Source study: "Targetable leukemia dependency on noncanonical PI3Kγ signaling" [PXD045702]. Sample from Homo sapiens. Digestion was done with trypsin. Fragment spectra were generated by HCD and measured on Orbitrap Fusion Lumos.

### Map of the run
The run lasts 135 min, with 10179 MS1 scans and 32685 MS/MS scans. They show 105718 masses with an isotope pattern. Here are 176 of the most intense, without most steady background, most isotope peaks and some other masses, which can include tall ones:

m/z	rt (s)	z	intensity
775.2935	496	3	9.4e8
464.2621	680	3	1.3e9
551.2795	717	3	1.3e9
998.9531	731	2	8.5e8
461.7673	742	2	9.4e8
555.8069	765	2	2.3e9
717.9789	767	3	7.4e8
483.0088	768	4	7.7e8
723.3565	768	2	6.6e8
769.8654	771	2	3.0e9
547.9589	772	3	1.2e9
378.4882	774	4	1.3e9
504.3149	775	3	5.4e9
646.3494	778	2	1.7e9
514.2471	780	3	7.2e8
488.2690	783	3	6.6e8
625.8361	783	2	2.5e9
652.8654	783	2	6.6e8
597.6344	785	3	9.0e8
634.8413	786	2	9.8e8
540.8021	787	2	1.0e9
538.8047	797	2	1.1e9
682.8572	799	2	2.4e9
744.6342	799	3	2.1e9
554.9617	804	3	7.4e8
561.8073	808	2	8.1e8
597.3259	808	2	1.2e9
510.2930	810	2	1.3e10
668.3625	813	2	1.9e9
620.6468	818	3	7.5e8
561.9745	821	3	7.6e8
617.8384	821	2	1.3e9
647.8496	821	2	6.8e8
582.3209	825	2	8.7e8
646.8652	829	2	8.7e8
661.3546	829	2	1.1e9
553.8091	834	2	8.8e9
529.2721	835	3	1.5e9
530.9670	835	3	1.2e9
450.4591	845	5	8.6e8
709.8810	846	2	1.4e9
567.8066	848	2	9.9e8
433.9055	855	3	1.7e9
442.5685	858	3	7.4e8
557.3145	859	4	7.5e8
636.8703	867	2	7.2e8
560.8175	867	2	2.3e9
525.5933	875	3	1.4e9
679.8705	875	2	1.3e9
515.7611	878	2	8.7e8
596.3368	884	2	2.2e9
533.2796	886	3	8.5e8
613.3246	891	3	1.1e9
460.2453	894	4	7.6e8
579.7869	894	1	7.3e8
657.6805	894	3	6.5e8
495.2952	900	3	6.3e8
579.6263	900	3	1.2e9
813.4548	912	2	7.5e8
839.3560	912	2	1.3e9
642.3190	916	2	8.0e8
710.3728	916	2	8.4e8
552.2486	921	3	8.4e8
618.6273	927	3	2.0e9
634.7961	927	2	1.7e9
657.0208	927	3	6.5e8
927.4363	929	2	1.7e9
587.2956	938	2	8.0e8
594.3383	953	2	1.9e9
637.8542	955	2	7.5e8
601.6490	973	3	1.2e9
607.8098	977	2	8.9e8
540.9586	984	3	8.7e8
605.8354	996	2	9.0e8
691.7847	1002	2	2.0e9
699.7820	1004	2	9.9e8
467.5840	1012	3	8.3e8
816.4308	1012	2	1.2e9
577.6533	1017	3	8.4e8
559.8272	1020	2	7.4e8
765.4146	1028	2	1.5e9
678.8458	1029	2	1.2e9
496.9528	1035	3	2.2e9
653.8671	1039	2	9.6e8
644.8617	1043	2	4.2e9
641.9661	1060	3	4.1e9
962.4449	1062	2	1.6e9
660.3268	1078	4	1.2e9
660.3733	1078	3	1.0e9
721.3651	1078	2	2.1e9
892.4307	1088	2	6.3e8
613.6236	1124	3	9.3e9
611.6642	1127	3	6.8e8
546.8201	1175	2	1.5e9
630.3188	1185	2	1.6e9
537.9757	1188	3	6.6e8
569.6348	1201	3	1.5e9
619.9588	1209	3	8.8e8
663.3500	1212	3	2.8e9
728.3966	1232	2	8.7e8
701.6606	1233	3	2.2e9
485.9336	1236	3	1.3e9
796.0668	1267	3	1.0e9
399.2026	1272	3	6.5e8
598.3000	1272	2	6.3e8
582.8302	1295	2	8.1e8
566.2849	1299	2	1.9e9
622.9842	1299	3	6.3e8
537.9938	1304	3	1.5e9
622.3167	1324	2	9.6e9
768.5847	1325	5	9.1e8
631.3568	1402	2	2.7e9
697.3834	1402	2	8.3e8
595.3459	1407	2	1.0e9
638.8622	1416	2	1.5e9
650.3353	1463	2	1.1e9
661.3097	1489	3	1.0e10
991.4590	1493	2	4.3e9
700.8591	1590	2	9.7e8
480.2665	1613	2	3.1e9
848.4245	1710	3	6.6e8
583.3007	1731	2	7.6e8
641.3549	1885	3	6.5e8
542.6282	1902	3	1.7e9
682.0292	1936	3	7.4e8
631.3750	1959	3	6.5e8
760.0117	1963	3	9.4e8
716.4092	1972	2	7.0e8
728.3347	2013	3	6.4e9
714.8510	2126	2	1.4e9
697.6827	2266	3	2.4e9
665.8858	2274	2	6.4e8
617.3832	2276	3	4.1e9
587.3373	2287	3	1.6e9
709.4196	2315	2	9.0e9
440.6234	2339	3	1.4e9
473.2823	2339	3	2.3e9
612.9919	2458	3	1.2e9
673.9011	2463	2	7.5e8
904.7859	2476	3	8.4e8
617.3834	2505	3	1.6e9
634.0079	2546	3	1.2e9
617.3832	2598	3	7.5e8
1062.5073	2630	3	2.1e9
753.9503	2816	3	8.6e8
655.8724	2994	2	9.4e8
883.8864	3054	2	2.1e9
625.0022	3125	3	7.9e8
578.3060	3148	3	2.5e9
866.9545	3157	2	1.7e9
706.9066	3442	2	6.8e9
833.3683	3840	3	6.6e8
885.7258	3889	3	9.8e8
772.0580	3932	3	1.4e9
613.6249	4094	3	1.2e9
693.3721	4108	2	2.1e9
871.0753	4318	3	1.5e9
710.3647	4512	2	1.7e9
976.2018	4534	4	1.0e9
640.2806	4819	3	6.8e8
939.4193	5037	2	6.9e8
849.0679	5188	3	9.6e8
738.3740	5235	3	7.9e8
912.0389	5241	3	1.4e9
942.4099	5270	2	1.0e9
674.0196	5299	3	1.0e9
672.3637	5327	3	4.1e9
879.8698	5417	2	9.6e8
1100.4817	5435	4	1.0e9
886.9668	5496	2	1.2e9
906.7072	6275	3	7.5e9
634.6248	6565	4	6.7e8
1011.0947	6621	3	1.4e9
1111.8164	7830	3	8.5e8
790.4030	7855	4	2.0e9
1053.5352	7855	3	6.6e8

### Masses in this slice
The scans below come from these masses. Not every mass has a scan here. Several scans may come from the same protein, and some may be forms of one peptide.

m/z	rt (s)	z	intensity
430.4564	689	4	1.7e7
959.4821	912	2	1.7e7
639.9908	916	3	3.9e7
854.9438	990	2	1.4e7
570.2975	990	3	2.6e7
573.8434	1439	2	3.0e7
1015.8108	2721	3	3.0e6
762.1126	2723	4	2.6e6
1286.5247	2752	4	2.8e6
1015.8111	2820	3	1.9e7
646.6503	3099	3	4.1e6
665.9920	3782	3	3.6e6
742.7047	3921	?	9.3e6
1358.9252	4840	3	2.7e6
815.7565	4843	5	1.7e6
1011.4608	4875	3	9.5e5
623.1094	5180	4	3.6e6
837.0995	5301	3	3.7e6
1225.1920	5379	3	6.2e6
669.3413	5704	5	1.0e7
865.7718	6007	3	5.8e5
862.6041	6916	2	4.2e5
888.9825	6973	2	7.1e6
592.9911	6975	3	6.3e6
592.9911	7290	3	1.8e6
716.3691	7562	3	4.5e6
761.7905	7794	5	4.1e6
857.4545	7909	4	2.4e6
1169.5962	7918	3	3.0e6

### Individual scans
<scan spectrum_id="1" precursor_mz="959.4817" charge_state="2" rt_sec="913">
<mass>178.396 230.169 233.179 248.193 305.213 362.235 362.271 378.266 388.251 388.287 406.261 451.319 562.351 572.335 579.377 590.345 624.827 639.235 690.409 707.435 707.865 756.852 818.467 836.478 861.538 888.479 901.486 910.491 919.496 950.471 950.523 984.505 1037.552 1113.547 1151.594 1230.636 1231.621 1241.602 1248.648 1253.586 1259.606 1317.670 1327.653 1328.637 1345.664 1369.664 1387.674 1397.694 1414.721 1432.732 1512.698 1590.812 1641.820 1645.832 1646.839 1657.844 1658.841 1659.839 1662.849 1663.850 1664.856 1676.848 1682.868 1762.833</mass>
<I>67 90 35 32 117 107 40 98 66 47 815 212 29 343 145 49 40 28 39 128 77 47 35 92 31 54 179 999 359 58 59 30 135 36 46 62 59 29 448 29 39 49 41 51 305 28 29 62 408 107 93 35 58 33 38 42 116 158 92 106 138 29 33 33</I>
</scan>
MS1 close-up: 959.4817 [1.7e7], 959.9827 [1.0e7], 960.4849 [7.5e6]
Hits:
#1 (tmtpro)-TPS(ph)PNSNEQQK(tmtpro) (99%)
Peak assignments:
451.319: y1
579.377: y2
707.435: y3
836.478: y4
950.523: y5
1037.552: y6
1151.594: y7
1248.648: y8
624.827: y8++
1512.698: y10
756.852: y10++
406.261: b1
562.351: y2-NH3
690.409: y3-NH3
818.467: y4-H2O
1230.636: y8-H2O
1231.621: y8-NH3
1317.670: y9-H3PO4
1414.721: y10-H3PO4
707.865: y10-H3PO4++
572.335: b3-H3PO4
984.505: b7-H3PO4
1113.547: b8-H3PO4
1241.602: b9-H3PO4
1369.664: b10-H3PO4
378.266: a1
910.491: parent-H3PO4++
950.471: parent-H2O++
305.213: cleaved tag

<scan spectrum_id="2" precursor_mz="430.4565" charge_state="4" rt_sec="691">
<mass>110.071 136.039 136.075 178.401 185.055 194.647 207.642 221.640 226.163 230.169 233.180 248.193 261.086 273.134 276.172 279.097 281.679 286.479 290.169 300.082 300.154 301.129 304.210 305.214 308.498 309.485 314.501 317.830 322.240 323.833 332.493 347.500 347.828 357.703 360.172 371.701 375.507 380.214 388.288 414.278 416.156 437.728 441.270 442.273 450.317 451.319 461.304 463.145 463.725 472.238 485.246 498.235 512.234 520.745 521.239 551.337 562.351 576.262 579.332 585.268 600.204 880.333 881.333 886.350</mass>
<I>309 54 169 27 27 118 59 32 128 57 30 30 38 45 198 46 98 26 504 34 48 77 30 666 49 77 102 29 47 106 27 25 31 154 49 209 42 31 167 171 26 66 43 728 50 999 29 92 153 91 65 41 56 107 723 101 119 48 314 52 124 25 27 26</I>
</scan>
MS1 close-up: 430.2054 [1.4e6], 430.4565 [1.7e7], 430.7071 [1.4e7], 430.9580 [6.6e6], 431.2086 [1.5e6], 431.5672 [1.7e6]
Hits:
#1 (tmtpro)-HHYDS(ph)DEK(tmtpro) (99%)
Peak assignments:
451.319: y1
226.163: y1++
442.273: b1
221.640: b1++
579.332: b2
290.169: b2++
371.701: b3++
286.479: b4+++
562.351: y2-H2O
281.679: y2-H2O++
463.725: b5-H3PO4++
521.239: b6-H3PO4++
414.278: a1
551.337: a2
273.134: internal HY-CO
279.097: internal YD
301.129: internal HY
416.156: internal HYD
110.071: imm. H
136.075: imm. Y
305.214: cleaved tag

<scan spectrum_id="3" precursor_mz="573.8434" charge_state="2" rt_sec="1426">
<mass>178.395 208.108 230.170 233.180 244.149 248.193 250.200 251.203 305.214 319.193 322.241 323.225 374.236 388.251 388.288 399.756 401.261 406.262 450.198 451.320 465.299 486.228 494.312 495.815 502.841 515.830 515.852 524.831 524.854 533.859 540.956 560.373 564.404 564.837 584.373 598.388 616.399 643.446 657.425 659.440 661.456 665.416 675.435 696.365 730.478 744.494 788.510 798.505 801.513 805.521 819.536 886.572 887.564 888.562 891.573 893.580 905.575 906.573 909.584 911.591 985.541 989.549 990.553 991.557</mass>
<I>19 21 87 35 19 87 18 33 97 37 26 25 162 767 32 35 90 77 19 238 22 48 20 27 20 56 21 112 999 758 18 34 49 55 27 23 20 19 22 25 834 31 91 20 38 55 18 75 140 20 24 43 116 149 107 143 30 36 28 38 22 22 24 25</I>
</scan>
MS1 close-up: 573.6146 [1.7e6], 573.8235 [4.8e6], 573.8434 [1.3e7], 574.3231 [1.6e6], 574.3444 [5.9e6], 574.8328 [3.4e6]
Hits: not identified

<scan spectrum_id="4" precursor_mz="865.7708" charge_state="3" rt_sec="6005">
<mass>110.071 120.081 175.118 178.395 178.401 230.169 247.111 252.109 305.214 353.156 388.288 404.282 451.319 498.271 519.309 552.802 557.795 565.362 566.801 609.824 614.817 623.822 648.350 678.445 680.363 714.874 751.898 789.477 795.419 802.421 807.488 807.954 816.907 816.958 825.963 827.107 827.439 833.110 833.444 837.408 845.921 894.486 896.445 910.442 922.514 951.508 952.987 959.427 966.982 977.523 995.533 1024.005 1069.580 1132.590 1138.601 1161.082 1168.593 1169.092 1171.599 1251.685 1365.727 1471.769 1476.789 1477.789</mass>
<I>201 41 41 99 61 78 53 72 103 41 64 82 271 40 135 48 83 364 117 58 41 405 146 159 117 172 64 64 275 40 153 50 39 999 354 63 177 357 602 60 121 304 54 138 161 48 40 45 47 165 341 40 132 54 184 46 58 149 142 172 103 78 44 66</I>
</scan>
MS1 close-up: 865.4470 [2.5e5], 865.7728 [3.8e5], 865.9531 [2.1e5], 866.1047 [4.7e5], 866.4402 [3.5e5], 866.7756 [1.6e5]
Hits:
#1 (tmtpro)-VDEFVTHNLS(ph)FDEINK(tmtpro) (99%)
Peak assignments:
451.319: y1
565.362: y2
678.445: y3
807.488: y4
922.514: y5
1069.580: y6
404.282: b1
519.309: b2
648.350: b3
795.419: b4
894.486: b5
995.533: b6
1132.590: b7
566.801: b7++
623.822: b8++
680.363: b9++
959.427: b13++
789.477: y4-H2O
1138.601: y7-H3PO4
1251.685: y8-H3PO4
1365.727: y9-H3PO4
751.898: y10-H3PO4++
802.421: y11-H3PO4++
977.523: b6-H2O
557.795: b7-H2O++
614.817: b8-H2O++
714.874: b10-H3PO4++
845.921: b12-H3PO4++
910.442: b13-H3PO4++
966.982: b14-H3PO4++
1024.005: b15-H3PO4++
833.110: parent-H3PO4+++
252.109: internal HN
353.156: internal THN
110.071: imm. H
120.081: imm. F
305.214: cleaved tag
833.444: parent-H3PO4+++ iso1

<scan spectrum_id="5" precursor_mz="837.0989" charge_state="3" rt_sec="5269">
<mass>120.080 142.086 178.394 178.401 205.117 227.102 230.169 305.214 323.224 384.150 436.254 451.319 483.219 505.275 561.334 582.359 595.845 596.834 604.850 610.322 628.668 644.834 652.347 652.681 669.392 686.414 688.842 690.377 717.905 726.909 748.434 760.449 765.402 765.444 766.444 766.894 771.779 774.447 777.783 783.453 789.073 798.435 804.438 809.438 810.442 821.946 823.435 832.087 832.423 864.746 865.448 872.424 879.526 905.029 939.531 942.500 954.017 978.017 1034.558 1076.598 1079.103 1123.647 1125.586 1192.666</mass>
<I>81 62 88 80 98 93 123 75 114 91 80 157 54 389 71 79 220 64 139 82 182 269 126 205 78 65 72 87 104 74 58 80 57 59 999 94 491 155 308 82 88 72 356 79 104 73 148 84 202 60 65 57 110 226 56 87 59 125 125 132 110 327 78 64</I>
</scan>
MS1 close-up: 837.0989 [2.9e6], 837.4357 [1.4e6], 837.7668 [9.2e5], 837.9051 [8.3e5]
Hits:
#1 (tmtpro)-MS(ph)PSK(tmtpro)S(ph)PFLPSMK(tmtpro) (99%)
Peak assignments:
451.319: y1
582.359: y2
669.392: y3
766.444: y4
879.526: y5
1123.647: y7
954.017: y11++
436.254: b1
610.322: b5++
872.424: b9++
748.434: y4-H2O
1192.666: y8-H3PO4
596.834: y8-H3PO4++
905.029: y11-H3PO4++
505.275: b2-H3PO4
561.334: b5-H3PO4++
644.834: b6-H3PO4++
766.894: b8-H3PO4++
823.435: b9-H3PO4++
804.438: parent-H3PO4+++
120.080: imm. F
305.214: cleaved tag

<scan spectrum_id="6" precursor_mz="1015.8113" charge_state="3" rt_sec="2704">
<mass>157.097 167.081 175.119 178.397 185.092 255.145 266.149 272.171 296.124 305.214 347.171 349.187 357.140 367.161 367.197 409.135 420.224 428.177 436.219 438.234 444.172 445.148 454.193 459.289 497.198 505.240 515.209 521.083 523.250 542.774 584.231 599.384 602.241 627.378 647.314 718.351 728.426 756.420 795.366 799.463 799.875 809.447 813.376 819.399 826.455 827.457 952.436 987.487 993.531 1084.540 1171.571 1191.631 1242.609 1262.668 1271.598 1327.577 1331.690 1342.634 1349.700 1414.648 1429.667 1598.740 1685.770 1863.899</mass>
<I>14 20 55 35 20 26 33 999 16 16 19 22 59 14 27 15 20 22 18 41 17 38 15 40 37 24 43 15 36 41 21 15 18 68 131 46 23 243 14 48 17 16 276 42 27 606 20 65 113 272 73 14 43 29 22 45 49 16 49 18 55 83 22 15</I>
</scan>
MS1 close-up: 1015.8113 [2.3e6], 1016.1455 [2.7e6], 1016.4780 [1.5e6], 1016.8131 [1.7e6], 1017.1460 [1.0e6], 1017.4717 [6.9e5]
Hits:
#1 (tmtpro)-PGPAEAPS(ph)PTASPSGDASPPATAPYDPR (98%)
Peak assignments:
175.119: y1
272.171: y2
647.314: y5
718.351: y6
819.399: y7
987.487: y9
1084.540: y10
542.774: y10++
1171.571: y11
1242.609: y12
1414.648: y14
1598.740: y16
799.875: y16++
1685.770: y17
459.289: b2
627.378: b4
756.420: b5
827.457: b6
255.145: y2-NH3
809.447: b6-H2O
993.531: b8-H3PO4
1191.631: b10-H3PO4
1271.598: b10-H2O
1262.668: b11-H3PO4
1342.634: b11-H2O
1349.700: b12-H3PO4
1429.667: b12-H2O
1863.899: b18-H3PO4
599.384: a4
728.426: a5
799.463: a6
157.097: internal SP-CO
167.081: internal SP-H2O
185.092: internal SP
266.149: internal PPA
357.140: internal PSGD
367.197: internal PPAT
428.177: internal PSGDA
438.234: internal PPATA
515.209: internal PSGDAS
305.214: cleaved tag

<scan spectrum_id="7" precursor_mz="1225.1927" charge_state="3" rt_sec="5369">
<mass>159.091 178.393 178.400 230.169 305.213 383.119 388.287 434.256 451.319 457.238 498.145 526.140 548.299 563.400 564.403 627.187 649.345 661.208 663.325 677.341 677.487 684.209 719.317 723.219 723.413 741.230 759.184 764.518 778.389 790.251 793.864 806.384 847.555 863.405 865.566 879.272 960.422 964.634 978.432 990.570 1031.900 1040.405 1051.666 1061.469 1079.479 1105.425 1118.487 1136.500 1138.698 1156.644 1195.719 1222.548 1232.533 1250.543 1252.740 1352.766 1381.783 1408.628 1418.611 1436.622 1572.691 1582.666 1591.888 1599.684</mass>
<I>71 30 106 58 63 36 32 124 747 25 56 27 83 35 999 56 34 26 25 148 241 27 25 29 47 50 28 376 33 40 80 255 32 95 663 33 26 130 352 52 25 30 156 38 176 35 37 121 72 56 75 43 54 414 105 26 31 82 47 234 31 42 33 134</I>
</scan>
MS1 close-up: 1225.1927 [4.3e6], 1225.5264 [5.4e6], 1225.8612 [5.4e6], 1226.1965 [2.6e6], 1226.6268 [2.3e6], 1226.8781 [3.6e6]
Hits:
#1 (tmtpro)-ENEEGDTGNWYS(ph)S(ph)DEDEGGSSVTSILK(tmtpro) (95%)
Peak assignments:
451.319: y1
564.403: y2
677.487: y3
764.518: y4
865.566: y5
964.634: y6
1051.666: y7
1138.698: y8
1195.719: y9
1252.740: y10
1381.783: y11
434.256: b1
548.299: b2
677.341: b3
806.384: b4
863.405: b5
978.432: b6
1079.479: b7
1136.500: b8
1250.543: b9
1436.622: b10
1599.684: b11
847.555: y5-H2O
960.422: b6-H2O
1061.469: b7-H2O
1118.487: b8-H2O
1232.533: b9-H2O
1418.611: b10-H2O
1582.666: b11-NH3
649.345: a3
778.389: a4
1222.548: a9
1408.628: a10
159.091: imm. W
305.213: cleaved tag

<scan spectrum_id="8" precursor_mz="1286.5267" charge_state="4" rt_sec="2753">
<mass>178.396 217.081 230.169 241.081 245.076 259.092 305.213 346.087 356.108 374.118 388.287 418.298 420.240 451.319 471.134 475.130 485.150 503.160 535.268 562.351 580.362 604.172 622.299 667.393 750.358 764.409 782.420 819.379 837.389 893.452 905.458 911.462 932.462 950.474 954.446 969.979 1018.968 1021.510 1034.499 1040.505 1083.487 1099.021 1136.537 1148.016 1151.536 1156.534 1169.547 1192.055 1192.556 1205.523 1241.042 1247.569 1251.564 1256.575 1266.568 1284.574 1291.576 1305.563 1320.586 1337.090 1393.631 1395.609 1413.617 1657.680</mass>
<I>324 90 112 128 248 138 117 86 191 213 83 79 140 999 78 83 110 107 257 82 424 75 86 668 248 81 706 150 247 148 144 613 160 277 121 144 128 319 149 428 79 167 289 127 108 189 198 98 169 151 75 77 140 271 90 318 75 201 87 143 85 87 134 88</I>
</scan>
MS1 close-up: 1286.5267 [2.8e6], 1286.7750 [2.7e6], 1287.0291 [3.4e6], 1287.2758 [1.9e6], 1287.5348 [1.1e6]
Hits:
#1 (tmtpro)-DDSQSLADDS(ph)GK(tmtpro)EEEDAEC(cam)IDDDEEDEEDEEEDSEK(tmtpro) (99%)
Peak assignments:
451.319: y1
580.362: y2
667.393: y3
782.420: y4
911.462: y5
1040.505: y6
1169.547: y7
1284.574: y8
1413.617: y9
1657.680: y11
420.240: b1
535.268: b2
622.299: b3
750.358: b4
837.389: b5
950.474: b6
1021.510: b7
1136.537: b8
1251.564: b9
954.446: b12++
1018.968: b13++
1083.487: b14++
1148.016: b15++
1205.523: b16++
1241.042: b17++
1305.563: b18++
562.351: y2-H2O
764.409: y4-H2O
893.452: y5-H2O
1151.536: y7-H2O
1266.568: y8-H2O
1395.609: y9-H2O
819.379: b5-H2O
932.462: b6-H2O
1320.586: b10-H3PO4
905.458: b12-H3PO4++
969.979: b13-H3PO4++
1034.499: b14-H3PO4++
1099.021: b15-H3PO4++
1156.534: b16-H3PO4++
1192.055: b17-H3PO4++
1256.575: b18-H3PO4++
217.081: internal SE
241.081: internal EE-H2O
245.076: internal ED
259.092: internal EE
346.087: internal DDD
356.108: internal EED-H2O
374.118: internal EED
475.130: internal DDDE
503.160: internal EEED
305.213: cleaved tag
1192.556: b17-H3PO4++ iso1

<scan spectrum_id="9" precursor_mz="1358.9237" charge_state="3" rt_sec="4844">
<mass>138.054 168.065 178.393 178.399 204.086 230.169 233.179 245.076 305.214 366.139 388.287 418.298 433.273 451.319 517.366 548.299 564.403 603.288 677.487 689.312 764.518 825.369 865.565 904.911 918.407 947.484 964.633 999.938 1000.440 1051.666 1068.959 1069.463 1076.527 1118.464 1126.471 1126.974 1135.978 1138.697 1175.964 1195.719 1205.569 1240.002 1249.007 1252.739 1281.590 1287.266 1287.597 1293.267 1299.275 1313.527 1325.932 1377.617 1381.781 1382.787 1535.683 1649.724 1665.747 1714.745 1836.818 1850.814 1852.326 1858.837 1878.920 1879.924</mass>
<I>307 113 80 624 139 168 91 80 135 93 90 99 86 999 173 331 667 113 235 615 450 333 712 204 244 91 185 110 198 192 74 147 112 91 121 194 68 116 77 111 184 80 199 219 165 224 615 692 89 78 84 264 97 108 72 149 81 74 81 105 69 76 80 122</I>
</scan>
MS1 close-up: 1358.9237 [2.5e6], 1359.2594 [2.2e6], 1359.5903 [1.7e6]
Hits:
#1 (tmtpro)-QDRENEEGDTGNWYS(ph)S(ph)DEDEGGSSVTSILK(tmtpro) at M+2 (95%)
Peak assignments:
451.319: y1
564.403: y2
677.487: y3
764.518: y4
865.565: y5
964.633: y6
1051.666: y7
1138.697: y8
1195.719: y9
1252.739: y10
1381.781: y11
433.273: b1
548.299: b2
947.484: b5
1076.527: b6
1205.569: b7
603.288: b7++
1377.617: b9
689.312: b9++
1535.683: b11
1649.724: b12
825.369: b12++
918.407: b13++
999.938: b14++
245.076: internal DE
305.214: cleaved tag
1000.440: b14++ iso1
1382.787: y11 iso1

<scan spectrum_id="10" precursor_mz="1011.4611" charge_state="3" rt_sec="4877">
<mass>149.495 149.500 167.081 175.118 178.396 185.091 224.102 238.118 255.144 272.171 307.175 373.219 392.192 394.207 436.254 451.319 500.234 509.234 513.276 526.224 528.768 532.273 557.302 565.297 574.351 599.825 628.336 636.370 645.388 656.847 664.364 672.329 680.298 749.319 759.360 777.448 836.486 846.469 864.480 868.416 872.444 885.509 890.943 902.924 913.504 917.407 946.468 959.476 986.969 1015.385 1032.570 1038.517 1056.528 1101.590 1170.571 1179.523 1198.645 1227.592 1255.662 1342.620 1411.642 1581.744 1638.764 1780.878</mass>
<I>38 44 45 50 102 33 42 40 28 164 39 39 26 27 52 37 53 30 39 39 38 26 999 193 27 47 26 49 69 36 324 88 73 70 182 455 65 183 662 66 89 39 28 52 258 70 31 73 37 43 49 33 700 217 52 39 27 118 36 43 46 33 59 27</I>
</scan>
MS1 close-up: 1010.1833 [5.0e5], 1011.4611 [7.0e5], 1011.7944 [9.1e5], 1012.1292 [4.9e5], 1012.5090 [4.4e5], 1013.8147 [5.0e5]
Hits:
#1 (tmtpro)-MEVLSPAS(ph)PGGLS(ph)DGNPSLSDPSTPR (99%)
Peak assignments:
175.118: y1
272.171: y2
373.219: y3
557.302: y5
672.329: y6
759.360: y7
872.444: y8
959.476: y9
1056.528: y10
528.768: y10++
1170.571: y11
1227.592: y12
1342.620: y13
917.407: y18++
436.254: b1
565.297: b2
664.364: b3
777.448: b4
864.480: b5
1032.570: b7
255.144: y2-NH3
1038.517: y10-H2O
1411.642: y14-H3PO4
1581.744: y16-H3PO4
1638.764: y17-H3PO4
868.416: y18-H3PO4++
846.469: b5-H2O
1101.590: b8-H3PO4
1198.645: b9-H3PO4
1255.662: b10-H3PO4
636.370: a3
836.486: a5
167.081: internal SP-H2O
185.091: internal SP
500.234: internal PSLSD

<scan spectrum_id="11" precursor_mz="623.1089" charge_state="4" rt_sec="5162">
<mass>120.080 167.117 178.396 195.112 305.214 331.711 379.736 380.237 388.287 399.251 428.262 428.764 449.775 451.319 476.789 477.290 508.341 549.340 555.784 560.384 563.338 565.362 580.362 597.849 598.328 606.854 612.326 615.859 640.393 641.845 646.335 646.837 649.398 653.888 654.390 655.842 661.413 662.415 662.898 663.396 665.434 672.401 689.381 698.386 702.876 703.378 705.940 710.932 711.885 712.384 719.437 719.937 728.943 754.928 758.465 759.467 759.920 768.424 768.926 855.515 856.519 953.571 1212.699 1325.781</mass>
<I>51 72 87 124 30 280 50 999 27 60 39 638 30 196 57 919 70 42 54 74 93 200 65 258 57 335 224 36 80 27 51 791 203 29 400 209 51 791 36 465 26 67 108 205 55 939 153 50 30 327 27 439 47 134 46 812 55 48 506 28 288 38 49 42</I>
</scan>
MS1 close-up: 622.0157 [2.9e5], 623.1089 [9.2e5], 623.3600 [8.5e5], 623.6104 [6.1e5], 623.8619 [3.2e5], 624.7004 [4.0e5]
Hits:
#1 (tmtpro)-VRPAS(ph)TGGLSLLPPPPGGK(tmtpro) (95%)
Peak assignments:
451.319: y1
508.341: y2
565.362: y3
662.415: y4
331.711: y4++
759.467: y5
380.237: y5++
856.519: y6
428.764: y6++
953.571: y7
477.290: y7++
560.384: b2
555.784: b8++
612.326: b9++
655.842: b10++
712.384: b11++
768.926: b12++
399.251: b5-H3PO4++
449.775: b6-H3PO4++
563.338: b9-H3PO4++
1212.699: b10-H3PO4
606.854: b10-H3PO4++
646.837: b10-H2O++
1325.781: b11-H3PO4
663.396: b11-H3PO4++
703.378: b11-H2O++
719.937: b12-H3PO4++
759.920: b12-H2O++
167.117: internal PP-CO
195.112: internal PP
305.214: cleaved tag

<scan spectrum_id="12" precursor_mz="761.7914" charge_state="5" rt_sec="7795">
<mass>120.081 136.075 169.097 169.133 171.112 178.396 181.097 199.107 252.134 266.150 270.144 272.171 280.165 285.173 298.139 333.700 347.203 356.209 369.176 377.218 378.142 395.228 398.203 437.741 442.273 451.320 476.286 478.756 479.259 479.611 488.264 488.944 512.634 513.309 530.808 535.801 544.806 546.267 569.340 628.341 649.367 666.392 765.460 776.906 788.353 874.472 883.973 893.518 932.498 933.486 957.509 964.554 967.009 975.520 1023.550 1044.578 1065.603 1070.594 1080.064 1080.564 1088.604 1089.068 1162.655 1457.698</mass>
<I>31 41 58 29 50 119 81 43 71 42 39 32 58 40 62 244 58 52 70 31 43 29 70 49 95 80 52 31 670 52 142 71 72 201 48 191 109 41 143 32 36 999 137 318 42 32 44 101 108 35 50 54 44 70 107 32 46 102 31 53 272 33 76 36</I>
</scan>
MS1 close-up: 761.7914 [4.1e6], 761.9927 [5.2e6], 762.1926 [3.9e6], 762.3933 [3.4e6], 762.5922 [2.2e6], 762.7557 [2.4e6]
Hits: not identified

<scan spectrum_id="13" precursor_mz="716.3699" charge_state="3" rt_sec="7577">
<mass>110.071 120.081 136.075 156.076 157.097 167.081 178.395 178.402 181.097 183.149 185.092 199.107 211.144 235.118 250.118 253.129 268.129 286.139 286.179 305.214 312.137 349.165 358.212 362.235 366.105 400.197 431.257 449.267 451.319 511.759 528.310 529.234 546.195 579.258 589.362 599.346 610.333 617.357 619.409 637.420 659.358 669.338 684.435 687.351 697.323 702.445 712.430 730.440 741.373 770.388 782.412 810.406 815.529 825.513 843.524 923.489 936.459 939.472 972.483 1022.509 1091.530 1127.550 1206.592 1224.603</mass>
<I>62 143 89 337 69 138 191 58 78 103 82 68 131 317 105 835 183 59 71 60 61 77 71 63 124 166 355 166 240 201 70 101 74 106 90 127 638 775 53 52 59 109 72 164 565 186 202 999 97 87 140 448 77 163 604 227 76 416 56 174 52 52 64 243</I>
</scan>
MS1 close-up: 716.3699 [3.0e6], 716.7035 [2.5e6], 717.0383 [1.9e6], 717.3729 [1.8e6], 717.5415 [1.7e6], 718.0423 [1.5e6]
Hits:
#1 (tmtpro)-GS(ph)PALLPSTPTMPLFPH (99%)
Peak assignments:
156.076: y1
253.129: y2
400.197: y3
610.333: y5
741.373: y6
939.472: y8
1127.550: y10
1224.603: y11
362.235: b1
529.234: b2
697.323: b4
810.406: b5
923.489: b6
235.118: y2-H2O
1022.509: y9-H2O
511.759: y9-H2O++
1206.592: y11-H2O
431.257: b2-H3PO4
528.310: b3-H3PO4
599.346: b4-H3PO4
712.430: b5-H3PO4
825.513: b6-H3PO4
782.412: a5
157.097: internal PS-CO
167.081: internal PS-H2O
181.097: internal TP-H2O
183.149: internal LP-CO
185.092: internal PS
199.107: internal TP
211.144: internal LP
268.129: internal PST-H2O
286.139: internal PST
358.212: internal PLF
687.351: internal PTMPLF
110.071: imm. H
120.081: imm. F
305.214: cleaved tag

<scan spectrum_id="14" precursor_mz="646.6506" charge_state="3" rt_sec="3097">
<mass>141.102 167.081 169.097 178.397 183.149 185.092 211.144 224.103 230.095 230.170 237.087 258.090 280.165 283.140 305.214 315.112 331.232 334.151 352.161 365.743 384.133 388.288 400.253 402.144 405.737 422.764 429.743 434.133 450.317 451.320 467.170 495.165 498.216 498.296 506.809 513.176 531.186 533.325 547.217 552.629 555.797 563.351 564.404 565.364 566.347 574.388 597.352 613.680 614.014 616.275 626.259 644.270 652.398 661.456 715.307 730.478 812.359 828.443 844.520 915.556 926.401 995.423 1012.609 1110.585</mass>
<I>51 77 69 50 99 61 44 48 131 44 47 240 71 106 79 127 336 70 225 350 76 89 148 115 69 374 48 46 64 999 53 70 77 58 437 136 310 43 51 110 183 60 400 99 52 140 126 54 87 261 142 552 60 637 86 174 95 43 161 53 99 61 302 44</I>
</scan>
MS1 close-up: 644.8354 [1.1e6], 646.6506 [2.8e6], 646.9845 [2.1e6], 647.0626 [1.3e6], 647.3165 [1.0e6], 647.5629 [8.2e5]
Hits:
#1 (ac)-AAPC(cam)GSELPANS(ph)PLK(tmtpro) (99%)
Peak assignments:
451.320: y1
564.404: y2
661.456: y3
331.232: y3++
1110.585: y7
555.797: y7++
185.092: b2
730.478: y4-H3PO4
365.743: y4-H3PO4++
844.520: y5-H3PO4
422.764: y5-H3PO4++
915.556: y6-H3PO4
1012.609: y7-H3PO4
506.809: y7-H3PO4++
563.351: y8-H3PO4++
167.081: b2-H2O
141.102: internal AP-CO
169.097: internal AP
183.149: internal LP-CO
211.144: internal LP
230.095: internal PC(cam)-CO
258.090: internal PC(cam)
283.140: internal PAN
315.112: internal PC(cam)G
402.144: internal PC(cam)GS
434.133: internal C(cam)GSE
531.186: internal PC(cam)GSE
644.270: internal PC(cam)GSEL
305.214: cleaved tag

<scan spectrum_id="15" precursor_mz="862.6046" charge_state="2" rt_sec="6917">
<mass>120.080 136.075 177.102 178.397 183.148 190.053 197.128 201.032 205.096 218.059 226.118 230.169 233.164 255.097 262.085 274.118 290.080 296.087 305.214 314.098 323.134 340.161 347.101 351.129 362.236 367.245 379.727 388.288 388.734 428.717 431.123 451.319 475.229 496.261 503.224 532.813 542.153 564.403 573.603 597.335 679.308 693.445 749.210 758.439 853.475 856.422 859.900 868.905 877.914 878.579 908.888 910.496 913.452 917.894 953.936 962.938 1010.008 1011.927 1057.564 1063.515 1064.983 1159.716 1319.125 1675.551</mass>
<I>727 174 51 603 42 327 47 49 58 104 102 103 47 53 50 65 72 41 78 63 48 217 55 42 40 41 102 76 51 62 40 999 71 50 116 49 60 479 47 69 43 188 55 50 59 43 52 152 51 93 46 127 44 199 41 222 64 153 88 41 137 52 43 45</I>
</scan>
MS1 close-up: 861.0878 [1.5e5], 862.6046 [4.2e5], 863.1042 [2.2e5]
Hits: none found

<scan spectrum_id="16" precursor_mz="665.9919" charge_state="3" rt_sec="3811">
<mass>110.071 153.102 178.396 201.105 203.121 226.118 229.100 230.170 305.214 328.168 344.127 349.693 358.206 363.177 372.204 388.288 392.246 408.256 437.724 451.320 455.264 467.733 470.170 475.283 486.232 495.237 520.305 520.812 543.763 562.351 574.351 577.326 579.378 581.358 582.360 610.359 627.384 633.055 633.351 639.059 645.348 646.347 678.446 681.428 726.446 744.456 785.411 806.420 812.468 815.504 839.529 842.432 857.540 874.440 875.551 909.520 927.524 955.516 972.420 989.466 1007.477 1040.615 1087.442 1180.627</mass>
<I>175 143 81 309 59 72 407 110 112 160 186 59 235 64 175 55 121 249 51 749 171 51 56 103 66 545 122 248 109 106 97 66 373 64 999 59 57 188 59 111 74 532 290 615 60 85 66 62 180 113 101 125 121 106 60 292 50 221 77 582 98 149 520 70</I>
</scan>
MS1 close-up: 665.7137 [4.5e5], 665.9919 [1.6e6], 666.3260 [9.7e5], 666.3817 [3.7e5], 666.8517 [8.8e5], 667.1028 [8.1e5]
Hits:
#1 (tmtpro)-SQGS(ph)PMDPMVMK(tmtpro) (99%)
Peak assignments:
451.320: y1
582.360: y2
681.428: y3
812.468: y4
909.520: y5
455.264: y5++
392.246: b1
520.305: b2
577.326: b3
972.420: b6
1087.442: b7
646.347: b4-H3PO4
874.440: b6-H3PO4
989.466: b7-H3PO4
201.105: internal PM-CO
229.100: internal PM
328.168: internal PMV
344.127: internal PMD
305.214: cleaved tag

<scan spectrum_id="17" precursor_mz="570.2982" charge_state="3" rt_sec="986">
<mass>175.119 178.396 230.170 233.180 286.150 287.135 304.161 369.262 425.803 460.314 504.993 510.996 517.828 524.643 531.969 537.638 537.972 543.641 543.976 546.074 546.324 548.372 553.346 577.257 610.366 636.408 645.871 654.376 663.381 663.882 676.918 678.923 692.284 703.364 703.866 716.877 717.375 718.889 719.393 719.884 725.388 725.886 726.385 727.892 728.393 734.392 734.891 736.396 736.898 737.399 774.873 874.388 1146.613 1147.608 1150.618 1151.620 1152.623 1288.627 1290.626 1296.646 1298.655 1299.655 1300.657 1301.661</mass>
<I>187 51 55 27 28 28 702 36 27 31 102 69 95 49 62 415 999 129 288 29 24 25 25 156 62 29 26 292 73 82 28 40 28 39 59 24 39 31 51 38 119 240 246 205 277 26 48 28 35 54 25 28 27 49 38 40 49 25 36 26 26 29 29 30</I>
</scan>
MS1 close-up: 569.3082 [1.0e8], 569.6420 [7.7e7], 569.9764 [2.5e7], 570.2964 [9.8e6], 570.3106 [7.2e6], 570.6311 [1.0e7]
Hits:
#1 (tmtpro)-K(tmtpro)LS(ph)DASDER (99%)
Peak assignments:
175.119: y1
304.161: y2
577.257: y5
692.284: y6
369.262: b1++
425.803: b2++
703.364: b7++
286.150: y2-H2O
287.135: y2-NH3
874.388: y8-H3PO4
460.314: b3-H3PO4++
517.828: b4-H3PO4++
553.346: b5-H3PO4++
654.376: b7-H3PO4++
537.638: parent-H3PO4+++
703.866: b7++ iso1

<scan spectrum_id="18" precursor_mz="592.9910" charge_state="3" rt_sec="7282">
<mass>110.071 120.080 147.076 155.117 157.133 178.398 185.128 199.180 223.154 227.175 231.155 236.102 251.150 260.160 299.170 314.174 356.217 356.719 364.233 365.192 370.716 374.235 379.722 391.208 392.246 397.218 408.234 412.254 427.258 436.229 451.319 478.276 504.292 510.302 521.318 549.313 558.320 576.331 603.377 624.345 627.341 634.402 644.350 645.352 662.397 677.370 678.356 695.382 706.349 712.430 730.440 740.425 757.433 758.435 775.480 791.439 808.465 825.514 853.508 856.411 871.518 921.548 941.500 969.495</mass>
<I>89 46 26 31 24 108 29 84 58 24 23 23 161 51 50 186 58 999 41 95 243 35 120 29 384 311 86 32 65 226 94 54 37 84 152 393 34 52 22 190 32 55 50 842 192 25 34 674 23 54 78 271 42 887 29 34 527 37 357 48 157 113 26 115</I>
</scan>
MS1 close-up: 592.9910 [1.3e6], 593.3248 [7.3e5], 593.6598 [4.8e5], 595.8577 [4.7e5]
Hits:
#1 (tmtpro)-SPSS(ph)LLIANLHLQ (95%)
Peak assignments:
147.076: y1
260.160: y2
397.218: y3
510.302: y4
624.345: y5
695.382: y6
808.465: y7
921.548: y8
392.246: b1
576.331: b3
856.411: b5
969.495: b6
678.356: y6-NH3
791.439: y7-NH3
558.320: b3-H2O
645.352: b4-H3PO4
758.435: b5-H3PO4
871.518: b6-H3PO4
941.500: a6
157.133: internal IA-CO
185.128: internal IA
199.180: internal LL-CO
223.154: internal LH-CO
227.175: internal LL
251.150: internal LH
299.170: internal IAN
364.233: internal LHL
365.192: internal NLH
412.254: internal LIAN
436.229: internal ANLH
478.276: internal NLHL
110.071: imm. H

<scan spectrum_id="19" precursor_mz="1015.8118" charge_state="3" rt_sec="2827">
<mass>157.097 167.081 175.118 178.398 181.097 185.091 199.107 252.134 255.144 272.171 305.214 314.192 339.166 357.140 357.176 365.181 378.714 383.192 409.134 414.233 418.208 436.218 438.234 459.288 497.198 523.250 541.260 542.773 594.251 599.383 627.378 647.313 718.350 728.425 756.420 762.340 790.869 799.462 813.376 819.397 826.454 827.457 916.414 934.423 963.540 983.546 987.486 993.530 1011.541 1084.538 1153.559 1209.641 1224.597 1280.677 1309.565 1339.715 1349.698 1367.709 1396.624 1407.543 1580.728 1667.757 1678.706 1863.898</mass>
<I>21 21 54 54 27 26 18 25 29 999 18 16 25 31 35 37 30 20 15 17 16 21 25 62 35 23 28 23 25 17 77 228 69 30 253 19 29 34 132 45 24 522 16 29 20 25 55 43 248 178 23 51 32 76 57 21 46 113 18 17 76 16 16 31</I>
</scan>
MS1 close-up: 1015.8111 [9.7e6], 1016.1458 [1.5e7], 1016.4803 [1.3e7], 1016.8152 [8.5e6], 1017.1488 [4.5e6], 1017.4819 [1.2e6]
The same precursor as scan 6, but 2 min later. A modification may sit on another residue here, which would move the fragments between the two sites. The peaks in common include scan 6's y1, y2, y5, y6, y7, y9, y10 and y10++.
Hits:
#1 (tmtpro)-PGPAEAPSPTASPSGDAS(ph)PPATAPYDPR (98%)
Peak assignments:
175.118: y1
272.171: y2
647.313: y5
718.350: y6
819.397: y7
987.486: y9
1084.538: y10
542.773: y10++
1678.706: y16
459.288: b2
627.378: b4
756.420: b5
827.457: b6
1011.541: b8
1209.641: b10
1280.677: b11
1367.709: b12
255.144: y2-NH3
1153.559: y11-H3PO4
1224.597: y12-H3PO4
1580.728: y16-H3PO4
790.869: y16-H3PO4++
1667.757: y17-H3PO4
993.530: b8-H2O
1349.698: b12-H2O
1863.898: b18-H3PO4
599.383: a4
728.425: a5
799.462: a6
983.546: a8
1339.715: a12
157.097: internal PS-CO
167.081: internal PS-H2O
181.097: internal PT-H2O
185.091: internal PS
199.107: internal PT
357.140: internal PSGD
357.176: internal SPTA
383.192: internal PSPT
438.234: internal PPATA
541.260: internal PSPTAS
305.214: cleaved tag

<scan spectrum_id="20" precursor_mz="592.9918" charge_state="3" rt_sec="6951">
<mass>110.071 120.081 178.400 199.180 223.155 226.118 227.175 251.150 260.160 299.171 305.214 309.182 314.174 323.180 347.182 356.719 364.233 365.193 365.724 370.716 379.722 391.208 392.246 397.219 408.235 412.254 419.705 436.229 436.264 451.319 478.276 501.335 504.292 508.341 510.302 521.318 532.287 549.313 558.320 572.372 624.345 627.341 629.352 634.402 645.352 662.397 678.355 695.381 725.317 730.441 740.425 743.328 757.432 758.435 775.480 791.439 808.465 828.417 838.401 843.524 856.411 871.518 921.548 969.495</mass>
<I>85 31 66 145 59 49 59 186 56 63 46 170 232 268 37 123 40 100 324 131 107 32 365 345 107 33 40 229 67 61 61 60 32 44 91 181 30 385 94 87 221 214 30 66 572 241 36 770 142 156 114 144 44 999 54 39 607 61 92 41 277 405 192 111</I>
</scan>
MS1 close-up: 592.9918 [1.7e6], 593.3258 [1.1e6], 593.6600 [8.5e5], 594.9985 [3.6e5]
The same precursor as scan 18, but 6 min earlier. A modification may sit on another residue here, which would move the fragments between the two sites. Shared peaks include that scan's b6, y2, y3, y4, y5, y6, y7 and y8.
Hits:
#1 (tmtpro)-SPS(ph)SLLIANLHLQ (95%)
Peak assignments:
260.160: y2
397.219: y3
510.302: y4
624.345: y5
695.381: y6
808.465: y7
921.548: y8
392.246: b1
743.328: b4
856.411: b5
969.495: b6
678.355: y6-NH3
791.439: y7-NH3
558.320: b3-H3PO4
645.352: b4-H3PO4
725.317: b4-H2O
758.435: b5-H3PO4
838.401: b5-H2O
871.518: b6-H3PO4
828.417: a5
199.180: internal LL-CO
223.155: internal LH-CO
227.175: internal LL
251.150: internal LH
299.171: internal IAN
364.233: internal LHL
365.193: internal NLH
412.254: internal LIAN
436.229: internal ANLH
478.276: internal NLHL
110.071: imm. H
305.214: cleaved tag

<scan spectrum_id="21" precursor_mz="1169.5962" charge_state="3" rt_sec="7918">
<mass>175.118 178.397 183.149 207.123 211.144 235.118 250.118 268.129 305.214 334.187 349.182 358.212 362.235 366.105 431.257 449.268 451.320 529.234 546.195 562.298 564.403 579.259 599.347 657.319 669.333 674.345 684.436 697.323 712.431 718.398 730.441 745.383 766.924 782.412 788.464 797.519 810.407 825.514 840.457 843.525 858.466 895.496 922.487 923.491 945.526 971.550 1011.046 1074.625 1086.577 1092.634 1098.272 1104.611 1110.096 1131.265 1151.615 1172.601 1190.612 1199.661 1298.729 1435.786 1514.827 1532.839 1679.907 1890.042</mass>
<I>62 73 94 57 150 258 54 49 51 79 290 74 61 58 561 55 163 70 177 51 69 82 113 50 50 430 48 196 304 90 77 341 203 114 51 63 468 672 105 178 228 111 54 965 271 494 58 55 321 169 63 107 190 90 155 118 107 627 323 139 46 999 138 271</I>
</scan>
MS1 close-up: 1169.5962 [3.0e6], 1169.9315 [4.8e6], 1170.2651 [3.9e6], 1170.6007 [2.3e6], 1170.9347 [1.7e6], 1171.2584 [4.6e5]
Compared with scan 13, this peptide measures about 1359.68 Da heavier. Recurring here: that scan's b1, b2, b4, b5 and b6.
Hits:
#1 (tmtpro)-GS(ph)PALLPST(ph)PTMPLFPHVLDLLAPLDSSR (90%)
#2 (tmtpro)-GS(ph)PALLPS(ph)TPTMPLFPHVLDLLAPLDSSR (5%)
Peak assignments (top candidate):
175.118: y1
349.182: y3
674.345: y6
745.383: y7
858.466: y8
971.550: y9
1086.577: y10
1199.661: y11
1298.729: y12
1435.786: y13
718.398: y13++
1532.839: y14
766.924: y14++
1679.907: y15
840.457: y15++
1890.042: y17
945.526: y17++
1011.046: y18++
1110.096: y20++
362.235: b1
529.234: b2
697.323: b4
810.407: b5
923.491: b6
657.319: y6-NH3
1514.827: y14-H2O
1151.615: y21-H3PO4++
431.257: b2-H3PO4
599.347: b4-H3PO4
712.431: b5-H3PO4
825.514: b6-H3PO4
1190.612: b9-H3PO4
782.412: a5
895.496: a6
183.149: internal LP-CO
207.123: internal PH-CO
211.144: internal LP
235.118: internal PH
334.187: internal PHV
358.212: internal PLF
366.105: internal PST(ph)
562.298: internal PHVLD
305.214: cleaved tag

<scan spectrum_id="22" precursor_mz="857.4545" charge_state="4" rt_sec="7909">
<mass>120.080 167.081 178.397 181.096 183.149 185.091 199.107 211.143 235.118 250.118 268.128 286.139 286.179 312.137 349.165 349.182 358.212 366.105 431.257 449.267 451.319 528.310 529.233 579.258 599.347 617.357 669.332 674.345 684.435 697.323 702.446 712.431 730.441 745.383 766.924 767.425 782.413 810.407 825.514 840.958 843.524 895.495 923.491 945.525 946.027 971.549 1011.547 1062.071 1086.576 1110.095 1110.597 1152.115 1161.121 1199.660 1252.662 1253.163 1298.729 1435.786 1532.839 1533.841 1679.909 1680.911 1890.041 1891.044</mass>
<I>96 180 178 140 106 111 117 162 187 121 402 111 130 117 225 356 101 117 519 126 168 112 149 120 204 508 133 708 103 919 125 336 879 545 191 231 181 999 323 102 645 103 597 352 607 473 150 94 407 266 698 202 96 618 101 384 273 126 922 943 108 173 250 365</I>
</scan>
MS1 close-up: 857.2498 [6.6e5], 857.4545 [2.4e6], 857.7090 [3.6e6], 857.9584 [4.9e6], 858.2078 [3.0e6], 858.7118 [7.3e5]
Against scan 21, the neutral mass is about 79.98 Da lighter. Recurring here: that scan's y12, y13, y14, y14++, y15, y17, y17++ and y20++.
Hits:
#1 (tmtpro)-GS(ph)PALLPSTPTMPLFPHVLDLLAPLDSSR (99%)
Peak assignments:
349.182: y3
674.345: y6
745.383: y7
971.549: y9
1086.576: y10
1199.660: y11
1298.729: y12
1435.786: y13
1532.839: y14
766.924: y14++
1679.909: y15
1890.041: y17
945.525: y17++
1110.095: y20++
1252.662: y23++
529.233: b2
697.323: b4
810.407: b5
923.491: b6
1152.115: y21-NH3++
431.257: b2-H3PO4
528.310: b3-H3PO4
599.347: b4-H3PO4
712.431: b5-H3PO4
825.514: b6-H3PO4
669.332: a4
782.413: a5
895.495: a6
167.081: internal PS-H2O
181.096: internal TP-H2O
183.149: internal LP-CO
185.091: internal PS
199.107: internal TP
211.143: internal LP
235.118: internal PH
268.128: internal PST-H2O
286.139: internal PST
358.212: internal PLF
120.080: imm. F
767.425: y14++ iso1
946.027: y17++ iso1
1533.841: y14 iso1
1680.911: y15 iso1
1891.044: y17 iso1

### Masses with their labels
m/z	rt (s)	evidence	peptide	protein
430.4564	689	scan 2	(tmtpro)-HHYDS(ph)DEK(tmtpro)	DDX50
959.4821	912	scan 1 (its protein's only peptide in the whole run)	(tmtpro)-TPS(ph)PNSNEQQK(tmtpro)	DEF6 (rests on one peptide)
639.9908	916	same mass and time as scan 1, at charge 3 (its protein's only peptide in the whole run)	(tmtpro)-TPS(ph)PNSNEQQK(tmtpro)	DEF6 (rests on one peptide)
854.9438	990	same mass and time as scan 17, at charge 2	(tmtpro)-K(tmtpro)LS(ph)DASDER	FAM91A1
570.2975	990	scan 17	(tmtpro)-K(tmtpro)LS(ph)DASDER	FAM91A1
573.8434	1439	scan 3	no label	-
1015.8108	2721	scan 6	(tmtpro)-PGPAEAPS(ph)PTASPSGDASPPATAPYDPR	ZC3H4
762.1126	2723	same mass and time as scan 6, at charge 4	(tmtpro)-PGPAEAPS(ph)PTASPSGDASPPATAPYDPR	ZC3H4
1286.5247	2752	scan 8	(tmtpro)-DDSQSLADDS(ph)GK(tmtpro)EEEDAEC(cam)IDDDEEDEEDEEEDSEK(tmtpro)	ARID1B
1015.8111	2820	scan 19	(tmtpro)-PGPAEAPSPTASPSGDAS(ph)PPATAPYDPR	ZC3H4
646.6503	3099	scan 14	(ac)-AAPC(cam)GSELPANS(ph)PLK(tmtpro)	MSANTD2
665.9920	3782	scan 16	(tmtpro)-SQGS(ph)PMDPMVMK(tmtpro)	ARID1B
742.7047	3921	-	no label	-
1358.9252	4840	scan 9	(tmtpro)-QDRENEEGDTGNWYS(ph)S(ph)DEDEGGSSVTSILK(tmtpro) at M+2	ZC3H4
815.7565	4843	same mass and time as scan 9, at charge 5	(tmtpro)-QDRENEEGDTGNWYS(ph)S(ph)DEDEGGSSVTSILK(tmtpro) at M+2	ZC3H4
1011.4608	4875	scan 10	(tmtpro)-MEVLSPAS(ph)PGGLS(ph)DGNPSLSDPSTPR	MSANTD2
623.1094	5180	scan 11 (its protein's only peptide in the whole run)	(tmtpro)-VRPAS(ph)TGGLSLLPPPPGGK(tmtpro)	NECAP2 (rests on one peptide)
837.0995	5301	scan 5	(tmtpro)-MS(ph)PSK(tmtpro)S(ph)PFLPSMK(tmtpro)	ARID1B
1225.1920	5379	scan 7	(tmtpro)-ENEEGDTGNWYS(ph)S(ph)DEDEGGSSVTSILK(tmtpro)	ZC3H4
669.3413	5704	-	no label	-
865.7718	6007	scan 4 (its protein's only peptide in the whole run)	(tmtpro)-VDEFVTHNLS(ph)FDEINK(tmtpro)	ADH5 (rests on one peptide)
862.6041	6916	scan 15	no label	-
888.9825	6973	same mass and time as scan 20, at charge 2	(tmtpro)-SPS(ph)SLLIANLHLQ	FAM91A1
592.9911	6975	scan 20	(tmtpro)-SPS(ph)SLLIANLHLQ	FAM91A1
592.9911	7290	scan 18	(tmtpro)-SPSS(ph)LLIANLHLQ	FAM91A1
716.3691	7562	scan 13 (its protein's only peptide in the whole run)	(tmtpro)-GS(ph)PALLPSTPTMPLFPH	ZC3H7B (rests on one peptide)
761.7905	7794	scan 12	no label	-
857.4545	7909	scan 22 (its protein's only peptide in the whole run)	(tmtpro)-GS(ph)PALLPSTPTMPLFPHVLDLLAPLDSSR	ZC3H7B (rests on one peptide)
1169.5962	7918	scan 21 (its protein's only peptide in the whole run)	(tmtpro)-GS(ph)PALLPST(ph)PTMPLFPHVLDLLAPLDSSR (site uncertain)	ZC3H7B (rests on one peptide)

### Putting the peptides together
- Scans 5, 8 and 16: 3 peptides of AT-rich interactive domain-containing protein 1B (ARID1B, Q8NFD5). These scans cover residues 596-607, 1637-1649 and 1789-1824 of its 2319 residues.
- Scans 6, 7, 9 and 19: 3 peptides of Zinc finger CCCH domain-containing protein 4 (ZC3H4, Q9UPT8). These scans cover residues 793-822 and 1097-1124 of its 1303 residues.
- Scans 10 and 14: 2 peptides of Myb/SANT-like DNA-binding domain-containing protein 2 (MSANTD2, Q6P1R3). These scans cover residues 2-16 and 20-45 of its 559 residues.
- Scans 13, 21 and 22: 2 peptides of Zinc finger CCCH domain-containing protein 7B (ZC3H7B, Q9UGR2). These scans cover residues 216-244 of its 977 residues.
- Scans 17, 18 and 20: 2 peptides of Protein FAM91A1 (FAM91A1, Q658Y4). These scans cover residues 669-677 and 826-838 of its 838 residues.